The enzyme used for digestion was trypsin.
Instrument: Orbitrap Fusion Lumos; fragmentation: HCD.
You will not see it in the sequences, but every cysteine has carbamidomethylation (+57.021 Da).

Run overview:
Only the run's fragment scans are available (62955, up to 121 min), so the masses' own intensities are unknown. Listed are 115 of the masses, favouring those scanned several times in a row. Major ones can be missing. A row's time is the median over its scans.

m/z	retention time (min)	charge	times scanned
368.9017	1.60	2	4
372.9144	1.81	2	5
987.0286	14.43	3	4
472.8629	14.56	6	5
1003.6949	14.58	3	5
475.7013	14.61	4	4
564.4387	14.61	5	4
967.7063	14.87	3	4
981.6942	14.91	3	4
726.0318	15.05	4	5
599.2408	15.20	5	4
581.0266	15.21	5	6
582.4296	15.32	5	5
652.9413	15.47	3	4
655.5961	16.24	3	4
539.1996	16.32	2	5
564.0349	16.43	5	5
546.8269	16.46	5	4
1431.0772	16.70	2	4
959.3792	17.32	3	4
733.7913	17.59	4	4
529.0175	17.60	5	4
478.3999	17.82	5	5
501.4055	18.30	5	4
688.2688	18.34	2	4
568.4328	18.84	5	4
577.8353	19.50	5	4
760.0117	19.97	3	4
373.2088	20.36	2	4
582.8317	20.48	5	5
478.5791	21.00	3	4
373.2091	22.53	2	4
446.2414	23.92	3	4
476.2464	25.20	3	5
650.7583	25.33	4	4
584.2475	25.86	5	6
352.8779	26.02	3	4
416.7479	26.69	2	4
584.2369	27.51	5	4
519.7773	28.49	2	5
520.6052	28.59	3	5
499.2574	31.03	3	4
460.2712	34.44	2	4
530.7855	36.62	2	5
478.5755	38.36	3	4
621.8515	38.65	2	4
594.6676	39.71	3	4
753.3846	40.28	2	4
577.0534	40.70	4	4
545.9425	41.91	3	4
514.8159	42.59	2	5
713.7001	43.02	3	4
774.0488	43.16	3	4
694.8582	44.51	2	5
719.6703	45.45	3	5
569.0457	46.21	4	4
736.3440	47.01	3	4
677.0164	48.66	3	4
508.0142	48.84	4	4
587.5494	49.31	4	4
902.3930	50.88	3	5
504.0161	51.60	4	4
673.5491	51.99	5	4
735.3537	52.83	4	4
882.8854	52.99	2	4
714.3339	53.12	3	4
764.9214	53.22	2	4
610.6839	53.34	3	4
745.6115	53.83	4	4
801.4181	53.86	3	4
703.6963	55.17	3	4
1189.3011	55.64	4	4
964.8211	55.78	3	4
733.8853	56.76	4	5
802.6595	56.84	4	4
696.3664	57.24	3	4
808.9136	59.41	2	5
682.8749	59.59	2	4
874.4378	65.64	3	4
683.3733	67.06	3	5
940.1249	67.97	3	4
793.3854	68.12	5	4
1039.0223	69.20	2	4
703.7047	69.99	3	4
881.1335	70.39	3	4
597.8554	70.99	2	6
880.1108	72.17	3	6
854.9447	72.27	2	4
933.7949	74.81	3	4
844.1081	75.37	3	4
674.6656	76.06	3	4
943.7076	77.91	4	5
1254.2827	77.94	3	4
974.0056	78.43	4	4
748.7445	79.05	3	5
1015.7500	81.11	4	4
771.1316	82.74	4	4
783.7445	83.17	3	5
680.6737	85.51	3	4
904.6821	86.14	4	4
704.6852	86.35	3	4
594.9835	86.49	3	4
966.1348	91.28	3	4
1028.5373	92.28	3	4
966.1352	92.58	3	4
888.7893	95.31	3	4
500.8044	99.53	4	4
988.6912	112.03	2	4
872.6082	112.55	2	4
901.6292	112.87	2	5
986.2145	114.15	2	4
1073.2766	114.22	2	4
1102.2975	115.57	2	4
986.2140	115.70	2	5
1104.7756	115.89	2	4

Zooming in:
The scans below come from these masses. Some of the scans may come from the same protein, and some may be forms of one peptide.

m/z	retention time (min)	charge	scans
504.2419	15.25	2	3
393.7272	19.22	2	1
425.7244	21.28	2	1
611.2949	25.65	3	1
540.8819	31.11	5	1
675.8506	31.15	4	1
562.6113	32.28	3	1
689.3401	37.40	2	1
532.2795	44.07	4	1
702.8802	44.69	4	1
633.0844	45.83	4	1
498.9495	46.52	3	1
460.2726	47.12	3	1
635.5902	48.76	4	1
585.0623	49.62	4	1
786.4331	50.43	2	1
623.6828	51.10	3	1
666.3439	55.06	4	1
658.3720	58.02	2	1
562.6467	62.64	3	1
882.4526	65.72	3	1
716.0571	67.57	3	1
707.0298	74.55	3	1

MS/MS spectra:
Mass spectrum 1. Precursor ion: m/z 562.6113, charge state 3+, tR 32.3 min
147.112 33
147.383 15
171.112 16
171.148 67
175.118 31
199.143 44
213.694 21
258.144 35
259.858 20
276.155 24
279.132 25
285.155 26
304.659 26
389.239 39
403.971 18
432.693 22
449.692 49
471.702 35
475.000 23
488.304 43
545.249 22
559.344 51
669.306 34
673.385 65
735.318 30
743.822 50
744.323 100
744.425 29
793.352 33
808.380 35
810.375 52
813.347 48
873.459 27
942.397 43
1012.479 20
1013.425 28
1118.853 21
Assigned peaks: {"y1 +K": 147.112, "y2 +E": 276.155, "y3 +L": 389.239, "y4 +V": 488.304, "y5 +A": 559.344, "y6 +N": 673.385, "y7 +A": 744.425, "y8 +E": 873.459, "b3 +SGI": 258.144, "b8": 813.347, "b9 +E": 942.397, "b9^2+": 471.702, "b10 +A": 1013.425, "int NAV": 285.155}
Likeliest peptide: SGIAHSMEEANAVLEK (confidence 99%)

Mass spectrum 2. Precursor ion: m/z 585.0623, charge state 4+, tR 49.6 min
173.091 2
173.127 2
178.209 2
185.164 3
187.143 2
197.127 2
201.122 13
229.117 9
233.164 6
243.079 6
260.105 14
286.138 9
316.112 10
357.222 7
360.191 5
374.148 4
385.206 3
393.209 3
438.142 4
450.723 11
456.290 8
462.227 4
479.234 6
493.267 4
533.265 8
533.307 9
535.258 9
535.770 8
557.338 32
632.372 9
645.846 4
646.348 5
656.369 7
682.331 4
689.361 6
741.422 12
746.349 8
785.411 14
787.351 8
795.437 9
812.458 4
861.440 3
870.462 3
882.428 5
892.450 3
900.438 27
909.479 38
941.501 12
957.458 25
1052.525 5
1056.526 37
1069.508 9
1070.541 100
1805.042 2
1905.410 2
Assigned peaks: {"y4": 462.227, "y5 +A": 533.265, "y6 +L": 646.348, "y8 +SQ": 861.440, "b11^2+": 645.846, "b12^2+ +S": 689.361, "a2": 185.164}
Likeliest peptide: VLKDPEHLMLNSVSQLAEGTR (confidence 90%)
Likely also present: VCNYVSWIK, 2+, precursor 584.79. Ions: b2 260.105, b3 374.148, y4 533.307, y5 632.372, y6 795.437, y7 909.479, y8 1069.508

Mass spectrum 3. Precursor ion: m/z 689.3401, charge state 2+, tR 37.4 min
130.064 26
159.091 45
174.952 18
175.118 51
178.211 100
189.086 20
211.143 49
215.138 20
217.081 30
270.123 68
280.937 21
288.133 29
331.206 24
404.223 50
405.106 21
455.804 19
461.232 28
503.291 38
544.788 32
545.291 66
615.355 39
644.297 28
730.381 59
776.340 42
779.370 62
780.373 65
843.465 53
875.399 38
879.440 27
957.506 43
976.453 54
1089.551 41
Assigned peaks: {"y1 +R": 175.118, "y3 +GV": 331.206, "y6 +QGV": 615.355, "y7 +D": 730.381, "y8 +L": 843.465, "y9 +N": 957.506}
Likeliest peptide: EGSFNLDQGVGVR (confidence 95%)

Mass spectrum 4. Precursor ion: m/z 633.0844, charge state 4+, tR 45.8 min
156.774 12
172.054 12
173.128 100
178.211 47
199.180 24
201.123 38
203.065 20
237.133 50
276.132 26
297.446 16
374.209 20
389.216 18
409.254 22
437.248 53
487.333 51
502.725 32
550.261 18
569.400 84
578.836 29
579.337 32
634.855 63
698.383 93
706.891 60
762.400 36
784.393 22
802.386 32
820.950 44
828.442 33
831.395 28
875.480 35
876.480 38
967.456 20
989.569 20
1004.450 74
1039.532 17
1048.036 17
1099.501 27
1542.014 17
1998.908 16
Assigned peaks: {"y4": 487.333, "y10^2+": 578.836, "y12^2+ +QQ": 706.891, "y14^2+ +DL": 820.950, "b2 +SD": 203.065, "b9": 1004.450, "b9^2+": 502.725, "y12-NH3^2+": 698.383, "b10-H2O^2+": 550.261, "y10^2+ isotope": 579.337}
Likeliest peptide: SDLKTESQDLQQEENALIALRK (confidence 90%)

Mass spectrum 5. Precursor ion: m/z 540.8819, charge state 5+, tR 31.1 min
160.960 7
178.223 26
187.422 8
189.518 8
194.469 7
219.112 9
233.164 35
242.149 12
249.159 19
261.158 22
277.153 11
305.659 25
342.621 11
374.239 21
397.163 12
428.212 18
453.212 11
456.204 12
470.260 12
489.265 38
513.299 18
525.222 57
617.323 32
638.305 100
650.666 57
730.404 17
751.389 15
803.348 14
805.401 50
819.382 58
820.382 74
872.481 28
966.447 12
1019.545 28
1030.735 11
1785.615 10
Assigned peaks: {"y4": 374.239, "y5 +D": 489.265, "y6 +Q": 617.323, "y7 +L": 730.404, "y9 +AA": 872.481, "y10 +F": 1019.545, "y20^3+": 650.666, "b4": 397.163, "b6 +GA": 525.222, "b7 +I": 638.305, "b8 +I": 751.389, "int FA": 219.112, "int LQ": 242.149, "int ALQD": 428.212}
Likeliest peptide: MGHAGAIISGGKGTADEKFAALQDAGVK (confidence 90%)

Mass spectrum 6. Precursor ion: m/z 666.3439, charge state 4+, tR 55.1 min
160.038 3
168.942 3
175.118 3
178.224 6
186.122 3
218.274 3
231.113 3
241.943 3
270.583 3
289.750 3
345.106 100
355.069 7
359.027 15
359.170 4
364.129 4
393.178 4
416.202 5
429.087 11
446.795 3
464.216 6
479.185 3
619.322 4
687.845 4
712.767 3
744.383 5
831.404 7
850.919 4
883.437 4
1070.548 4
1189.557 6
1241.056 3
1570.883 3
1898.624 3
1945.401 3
Assigned peaks: {"y1 +R": 175.118, "y5": 619.322, "y7 +PD": 831.404, "y7^2+": 416.202, "y10 +PFN": 1189.557, "y12^2+ +GK": 687.845, "y13^2+ +L": 744.383, "y15^2+ +DY": 883.437, "y6-NH3^2+": 359.170, "y8-H2O^2+": 464.216}
Likeliest peptide: IKGLELGADDYLGKPFNPDELMAR (confidence 90%)

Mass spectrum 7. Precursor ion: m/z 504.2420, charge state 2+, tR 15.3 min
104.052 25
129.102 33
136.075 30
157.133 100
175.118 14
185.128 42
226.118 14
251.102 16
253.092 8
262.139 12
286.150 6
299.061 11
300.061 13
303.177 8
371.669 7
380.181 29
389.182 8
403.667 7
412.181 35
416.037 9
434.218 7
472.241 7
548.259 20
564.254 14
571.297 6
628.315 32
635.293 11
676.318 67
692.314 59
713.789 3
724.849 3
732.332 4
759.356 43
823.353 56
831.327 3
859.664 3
Assigned peaks: {"y1 +R": 175.118, "y2 +Q": 303.177, "y3 +M": 434.218, "y4 +N": 548.259, "y5 +S": 635.293, "y6 +G": 692.314, "y7 +M": 823.353, "y7^2+": 412.181, "b2 +AL": 185.128, "y2-NH3": 286.150, "y7-NH3^2+": 403.667, "a2": 157.133, "int LMGS": 389.182, "imm(M)": 104.052}
Likeliest peptide: ALMGSNMQR (confidence 95%)

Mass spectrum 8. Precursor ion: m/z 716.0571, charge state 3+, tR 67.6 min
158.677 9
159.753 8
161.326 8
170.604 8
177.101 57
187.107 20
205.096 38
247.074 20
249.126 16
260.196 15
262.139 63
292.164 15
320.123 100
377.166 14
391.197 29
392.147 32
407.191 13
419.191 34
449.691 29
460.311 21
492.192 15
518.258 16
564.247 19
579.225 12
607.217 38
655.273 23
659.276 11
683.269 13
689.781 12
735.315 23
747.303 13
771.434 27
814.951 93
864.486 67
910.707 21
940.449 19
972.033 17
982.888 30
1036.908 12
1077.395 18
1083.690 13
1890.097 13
Assigned peaks: {"y2 +IK": 260.196, "y4 +SL": 460.311, "y9": 1083.690, "y14^2+": 771.434, "y15^2+ +S": 814.951, "y16^2+ +V": 864.486, "b2 +GF": 205.096, "b3 +D": 320.123, "b4 +V": 419.191, "b5 +V": 518.258, "a2": 177.101, "a4": 391.197, "int VS": 187.107}
Likeliest peptide: GFDVVSGGTQN(+0.98)HLFLLSLIK (confidence 60%); else GFDVVSGGTQ(+0.98)NHLFLLSLIK (confidence 30%)

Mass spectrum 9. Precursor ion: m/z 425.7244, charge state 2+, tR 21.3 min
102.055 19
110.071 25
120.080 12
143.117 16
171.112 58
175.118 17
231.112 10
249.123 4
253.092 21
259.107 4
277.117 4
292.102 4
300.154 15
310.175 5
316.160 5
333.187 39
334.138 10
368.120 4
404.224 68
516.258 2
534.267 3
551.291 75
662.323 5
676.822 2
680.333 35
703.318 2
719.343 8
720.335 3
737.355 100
Assigned peaks: {"y1 +R": 175.118, "y3 +GT": 333.187, "y4 +A": 404.224, "y5 +F": 551.291, "y6 +E": 680.333, "y7 +G": 737.355, "b2 +LG": 171.112, "b3 +E": 300.154, "y3-NH3": 316.160, "y5-NH3": 534.267, "y6-H2O": 662.323, "y7-H2O": 719.343, "a2": 143.117, "int EF-CO": 249.123, "int EF-H2O": 259.107, "int EF": 277.117, "int GEF": 334.138, "imm(E)": 102.055, "imm(F)": 120.080}
Likeliest peptide: LGEFAGTR (confidence 99%)

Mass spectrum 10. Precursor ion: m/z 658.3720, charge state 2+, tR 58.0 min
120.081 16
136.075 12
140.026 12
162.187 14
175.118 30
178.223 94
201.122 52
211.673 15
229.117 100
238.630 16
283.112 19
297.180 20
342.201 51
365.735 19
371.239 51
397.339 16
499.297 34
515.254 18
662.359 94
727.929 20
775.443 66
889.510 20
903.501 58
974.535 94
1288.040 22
Assigned peaks: {"y1 +R": 175.118, "y3 +PV": 371.239, "y4 +Q": 499.297, "y5 +Y": 662.359, "y6 +L": 775.443, "y7 +Q": 903.501, "y8 +A": 974.535, "b2 +DL": 229.117, "b3 +L": 342.201, "a2": 201.122, "imm(Y)": 136.075}
Likeliest peptide: DLLAQLYQPVR (confidence 99%)

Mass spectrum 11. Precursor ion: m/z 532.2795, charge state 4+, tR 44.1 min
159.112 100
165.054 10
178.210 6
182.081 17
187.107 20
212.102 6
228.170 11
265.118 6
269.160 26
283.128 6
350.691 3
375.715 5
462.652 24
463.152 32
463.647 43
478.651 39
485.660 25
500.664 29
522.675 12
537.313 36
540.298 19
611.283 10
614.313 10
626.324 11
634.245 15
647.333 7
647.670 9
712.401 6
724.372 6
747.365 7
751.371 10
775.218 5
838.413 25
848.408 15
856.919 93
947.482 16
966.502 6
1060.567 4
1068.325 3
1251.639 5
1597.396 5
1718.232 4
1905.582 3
Assigned peaks: {"y5": 611.283, "y6 +L": 724.372, "y7 +N": 838.413, "y8 +K": 966.502, "y9^2+ +I": 540.298, "y11 +GD": 1251.639, "y11^2+": 626.324, "y13^2+ +SY": 751.371, "y15^2+ +PN": 856.919, "y16^3+ +K": 614.313, "y17^3+ +V": 647.333, "b2 +SV": 187.107, "b7": 712.401, "y15-NH3^2+": 848.408, "a2": 159.112, "int PN": 212.102, "int VK": 228.170, "int PNSYGD": 634.245, "y17^3+ isotope": 647.670}
Likeliest peptide: SVVKPNSYGDIKNLADFMK (confidence 99%)

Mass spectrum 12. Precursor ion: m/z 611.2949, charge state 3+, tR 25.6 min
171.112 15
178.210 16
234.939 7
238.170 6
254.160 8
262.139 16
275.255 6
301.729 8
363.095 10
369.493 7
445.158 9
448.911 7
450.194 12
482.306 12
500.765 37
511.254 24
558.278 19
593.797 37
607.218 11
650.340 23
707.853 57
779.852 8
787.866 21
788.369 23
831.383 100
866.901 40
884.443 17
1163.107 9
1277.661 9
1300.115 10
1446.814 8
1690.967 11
Assigned peaks: {"y9^2+": 500.765, "y10^2+ +D": 558.278, "y11^2+ +A": 593.797, "y12^2+ +L": 650.340, "y13^2+ +D": 707.853, "y14^2+ +C": 787.866, "y15^2+ +S": 831.383, "y16^2+ +A": 866.901, "b2 +VA": 171.112, "int SCD": 363.095, "y14^2+ isotope": 788.369}
Likeliest peptide: VASCDLADANRAVENAR (confidence 99%)

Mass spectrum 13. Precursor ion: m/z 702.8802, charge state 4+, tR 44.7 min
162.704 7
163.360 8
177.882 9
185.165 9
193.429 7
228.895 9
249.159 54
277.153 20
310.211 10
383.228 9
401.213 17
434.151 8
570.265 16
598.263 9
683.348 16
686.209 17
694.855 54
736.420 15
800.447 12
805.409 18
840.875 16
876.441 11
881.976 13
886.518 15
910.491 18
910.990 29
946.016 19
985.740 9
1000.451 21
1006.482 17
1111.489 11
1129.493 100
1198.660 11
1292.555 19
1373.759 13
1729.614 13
Assigned peaks: {"y8": 886.518, "y14^2+": 736.420, "y15^2+ +Q": 800.447, "y16^2+ +Y": 881.976, "y17^2+ +G": 910.491, "y18^2+ +A": 946.016, "b7": 805.409, "a2": 185.165, "y17^2+ isotope": 910.990}
Likeliest peptide: VLKDEGYIAGYQVTGEAKPSLSIELK (confidence 90%)

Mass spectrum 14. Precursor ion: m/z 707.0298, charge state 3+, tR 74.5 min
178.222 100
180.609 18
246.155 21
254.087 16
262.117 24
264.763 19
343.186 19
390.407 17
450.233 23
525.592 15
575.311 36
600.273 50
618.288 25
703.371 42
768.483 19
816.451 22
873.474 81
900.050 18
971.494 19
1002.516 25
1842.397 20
Assigned peaks: {"y2 +AR": 246.155, "y5 +ESL": 575.311, "y6 +Q": 703.371, "y7 +I": 816.451, "y8 +G": 873.474, "y9 +E": 1002.516, "b5": 618.288, "y6-H2O^2+": 343.186, "b5-H2O": 600.273, "int FN": 262.117}
Likeliest peptide: EQFNVPLAAFEGIQESLAR (confidence 90%)

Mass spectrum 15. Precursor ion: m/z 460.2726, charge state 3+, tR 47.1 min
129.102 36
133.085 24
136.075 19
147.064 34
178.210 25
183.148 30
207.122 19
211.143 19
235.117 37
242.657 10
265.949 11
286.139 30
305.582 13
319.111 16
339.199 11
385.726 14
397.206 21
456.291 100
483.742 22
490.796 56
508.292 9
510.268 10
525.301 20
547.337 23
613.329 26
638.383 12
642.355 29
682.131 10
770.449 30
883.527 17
Assigned peaks: {"y4": 456.291, "y6 +AD": 642.355, "y7 +K": 770.449, "y7^2+": 385.726, "y8 +L": 883.527, "y9^2+ +P": 490.796, "y10^2+ +L": 547.337, "b3 +DGI": 286.139, "int LP-CO": 183.148, "int LP": 211.143, "int ADPL": 397.206, "int PLKAD": 525.301}
Likeliest peptide: DGILPLKADPLAR (confidence 99%)

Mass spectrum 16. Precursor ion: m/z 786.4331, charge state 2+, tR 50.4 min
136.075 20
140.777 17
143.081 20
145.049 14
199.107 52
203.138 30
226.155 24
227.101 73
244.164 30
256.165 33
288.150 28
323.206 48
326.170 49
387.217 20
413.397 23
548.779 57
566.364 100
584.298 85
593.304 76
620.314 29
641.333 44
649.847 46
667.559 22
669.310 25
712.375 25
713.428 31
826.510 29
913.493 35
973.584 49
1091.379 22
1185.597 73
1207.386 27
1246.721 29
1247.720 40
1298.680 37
Assigned peaks: {"y2 +AL": 203.138, "b3 +VMR": 387.217, "b8": 913.493, "b11 +NSA": 1185.597, "b11^2+": 593.304, "b12 +I": 1298.680, "b12^2+": 649.847, "y3-H2O": 256.165, "b10-H2O^2+": 548.779, "b11-H2O^2+": 584.298, "b12-NH3^2+": 641.333, "b14-NH3^2+": 712.375}
Likeliest peptide: VMRPSQTLNSAIAAL (confidence 90%)

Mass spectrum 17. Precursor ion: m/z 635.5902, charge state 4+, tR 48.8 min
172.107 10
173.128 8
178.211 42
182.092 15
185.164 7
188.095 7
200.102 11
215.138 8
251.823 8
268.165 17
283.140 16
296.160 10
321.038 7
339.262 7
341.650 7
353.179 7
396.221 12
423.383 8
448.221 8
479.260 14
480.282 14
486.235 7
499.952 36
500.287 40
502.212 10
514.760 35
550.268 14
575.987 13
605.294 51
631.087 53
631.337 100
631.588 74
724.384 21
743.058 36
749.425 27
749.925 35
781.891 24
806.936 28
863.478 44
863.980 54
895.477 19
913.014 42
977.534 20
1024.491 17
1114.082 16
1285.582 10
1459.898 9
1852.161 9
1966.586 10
Assigned peaks: {"y5": 605.294, "y8^2+ +LLK": 480.282, "y13^2+": 749.425, "y13^3+": 499.952, "y14^2+ +D": 806.936, "y15^2+ +I": 863.478, "y15^3+": 575.987, "y16^2+ +V": 913.014, "y17^2+ +E": 977.534, "y20^2+ +GSE": 1114.082, "y20^3+": 743.058, "b2 +QA": 200.102, "b2-H2O": 182.092, "b3-NH3": 296.160, "b4-NH3": 353.179, "b10-H2O": 1024.491, "b14-H2O^2+": 724.384, "b15-H2O^2+": 781.891, "a2": 172.107, "prec-H2O^4+": 631.087, "prec-NH3^4+": 631.337, "y13^3+ isotope": 500.287, "prec-NH3^4+ isotope": 631.588, "y13^2+ isotope": 749.925, "y15^2+ isotope": 863.980}
Likeliest peptide: QAIGSEEVIDVRPADLLKPE(+14.02)M(+15.99)AK (confidence 30%)

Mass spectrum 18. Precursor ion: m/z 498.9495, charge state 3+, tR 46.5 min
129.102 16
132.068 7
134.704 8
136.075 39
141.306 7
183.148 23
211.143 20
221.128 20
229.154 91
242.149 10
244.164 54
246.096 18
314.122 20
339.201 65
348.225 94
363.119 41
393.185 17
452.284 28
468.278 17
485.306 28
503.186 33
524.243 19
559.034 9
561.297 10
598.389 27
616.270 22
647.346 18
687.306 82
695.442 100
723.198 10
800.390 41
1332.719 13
Assigned peaks: {"y2 +PK": 244.164, "y4 +QL": 485.306, "y5 +I": 598.389, "y6 +P": 695.442, "y6^2+": 348.225, "b4": 503.186, "b5 +I": 616.270, "b6 +A": 687.306, "b7 +L": 800.390, "y1-H2O": 129.102, "y4-NH3": 468.278, "int LP-CO": 183.148, "int LP": 211.143, "int IQ": 242.149, "int PIQ": 339.201, "int LPIQ": 452.284, "imm(Y)": 136.075}
Likeliest peptide: YSDHIALPIQLPK (confidence 99%)

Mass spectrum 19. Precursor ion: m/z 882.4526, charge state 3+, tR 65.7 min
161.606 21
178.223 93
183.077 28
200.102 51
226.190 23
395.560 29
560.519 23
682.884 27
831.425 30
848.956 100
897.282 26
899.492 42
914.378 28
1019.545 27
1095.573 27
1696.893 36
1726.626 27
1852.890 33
Assigned peaks: {"y8": 899.492, "y15": 1696.893, "y15^2+": 848.956, "y18^2+ +DLI": 1019.545, "b2 +AQ": 200.102, "b2-NH3": 183.077}
Likeliest peptide: AQMNYDLIPSVIYTHPEIAWVGK (confidence 60%)

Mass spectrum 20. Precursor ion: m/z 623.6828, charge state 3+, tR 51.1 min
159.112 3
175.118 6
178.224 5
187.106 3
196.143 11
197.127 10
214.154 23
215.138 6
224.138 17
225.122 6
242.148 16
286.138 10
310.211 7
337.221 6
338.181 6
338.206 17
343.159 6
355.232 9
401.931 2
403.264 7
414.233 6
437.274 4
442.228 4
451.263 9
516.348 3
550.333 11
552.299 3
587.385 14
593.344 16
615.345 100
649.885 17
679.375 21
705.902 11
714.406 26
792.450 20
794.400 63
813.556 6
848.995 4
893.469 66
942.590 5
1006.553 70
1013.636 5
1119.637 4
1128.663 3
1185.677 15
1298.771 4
Assigned peaks: {"y3 +QKK": 403.264, "y4 +I": 516.348, "y5 +A": 587.385, "y7 +LI": 813.556, "y8 +E": 942.590, "y9 +A": 1013.636, "y10 +D": 1128.663, "y11 +G": 1185.677, "y11^2+": 593.344, "y12 +I": 1298.771, "y12^2+": 649.885, "y13^2+ +E": 714.406, "y15^2+ +GV": 792.450, "y16^2+ +L": 848.995, "b3 +GDL": 286.138, "b4 +G": 343.159, "b5 +V": 442.228, "a5": 414.233}
Likeliest peptide: GDLGVEIGDAELIAIQKK (confidence 99%)
Likely also present: QLIVDEVLYR, 2+, precursor 624.35. Ions: y1 175.118, b2 242.148, y2 338.181, b3 355.232, y3 451.263, y4 550.333, y5 679.375, y6 794.400, y7 893.469, y8 1006.553, y9 1119.637

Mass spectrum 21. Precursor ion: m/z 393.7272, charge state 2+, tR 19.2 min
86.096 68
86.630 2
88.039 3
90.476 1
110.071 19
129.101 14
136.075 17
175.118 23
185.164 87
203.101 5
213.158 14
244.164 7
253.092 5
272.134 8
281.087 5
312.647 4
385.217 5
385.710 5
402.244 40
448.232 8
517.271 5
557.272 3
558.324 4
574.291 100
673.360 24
Assigned peaks: {"y1 +R": 175.118, "y3 +LN": 402.244, "y4 +D": 517.271, "y5 +G": 574.291, "y6 +V": 673.360, "b2 +LV": 213.158, "y2-NH3": 272.134, "a2": 185.164, "imm(L/I)": 86.096, "imm(D)": 88.039}
Likeliest peptide: LVGDLNR (confidence 90%)

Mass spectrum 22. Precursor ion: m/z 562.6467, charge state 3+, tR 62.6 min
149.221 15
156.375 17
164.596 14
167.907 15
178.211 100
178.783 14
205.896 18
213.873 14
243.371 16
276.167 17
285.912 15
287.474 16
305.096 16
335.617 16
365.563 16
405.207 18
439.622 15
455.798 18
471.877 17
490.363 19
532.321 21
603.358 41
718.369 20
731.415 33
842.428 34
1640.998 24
Assigned peaks: {"y4": 532.321, "y5 +A": 603.358, "y6 +Q": 731.415, "b7": 842.428}
Likeliest peptide: DQIKDEIIQAFLPR (confidence 90%)

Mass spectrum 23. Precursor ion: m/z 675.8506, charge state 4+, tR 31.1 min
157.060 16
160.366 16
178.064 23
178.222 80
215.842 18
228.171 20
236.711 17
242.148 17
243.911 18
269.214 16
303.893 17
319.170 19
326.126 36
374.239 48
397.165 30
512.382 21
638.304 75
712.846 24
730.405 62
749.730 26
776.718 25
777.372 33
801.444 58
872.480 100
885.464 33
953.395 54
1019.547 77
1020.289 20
The same neutral mass as scan 5, at another charge and at about the same time. The peaks in common include scan 5's b4, b7, y4, y7, y9 and y10.
Assigned peaks: {"y4": 374.239, "y7 +LQD": 730.405, "y8 +A": 801.444, "y9 +A": 872.480, "y10 +F": 1019.547, "y23^3+": 749.730, "b3 +MGH": 326.126, "b4 +A": 397.165, "b7 +GAI": 638.304, "b16^2+": 712.846, "b17^2+ +E": 777.372, "y2-H2O": 228.171, "int LQ": 242.148}
Likeliest peptide: MGHAGAIISGGKGTADEKFAALQDAGVK (confidence 90%)

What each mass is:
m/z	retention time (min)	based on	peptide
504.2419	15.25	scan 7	ALMGSNMQR
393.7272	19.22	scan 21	LVGDLNR
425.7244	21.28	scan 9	LGEFAGTR
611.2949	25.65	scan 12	VASCDLADANRAVENAR
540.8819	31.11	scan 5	MGHAGAIISGGKGTADEKFAALQDAGVK
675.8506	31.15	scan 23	MGHAGAIISGGKGTADEKFAALQDAGVK
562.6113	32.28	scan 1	SGIAHSMEEANAVLEK
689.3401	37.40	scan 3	EGSFNLDQGVGVR
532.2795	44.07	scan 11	SVVKPNSYGDIKNLADFMK
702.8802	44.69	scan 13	VLKDEGYIAGYQVTGEAKPSLSIELK
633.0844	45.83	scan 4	SDLKTESQDLQQEENALIALRK
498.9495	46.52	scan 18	YSDHIALPIQLPK
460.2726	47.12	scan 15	DGILPLKADPLAR
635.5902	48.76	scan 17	QAIGSEEVIDVRPADLLKPE(+14.02)M(+15.99)AK (only a guess)
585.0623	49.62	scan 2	VLKDPEHLMLNSVSQLAEGTR
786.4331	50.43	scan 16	VMRPSQTLNSAIAAL
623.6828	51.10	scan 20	GDLGVEIGDAELIAIQKK
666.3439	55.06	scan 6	IKGLELGADDYLGKPFNPDELMAR
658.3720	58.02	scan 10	DLLAQLYQPVR
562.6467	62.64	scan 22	DQIKDEIIQAFLPR
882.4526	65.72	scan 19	AQMNYDLIPSVIYTHPEIAWVGK (uncertain)
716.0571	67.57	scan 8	GFDVVSGGTQN(+0.98)HLFLLSLIK (site uncertain)
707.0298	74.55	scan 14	EQFNVPLAAFEGIQESLAR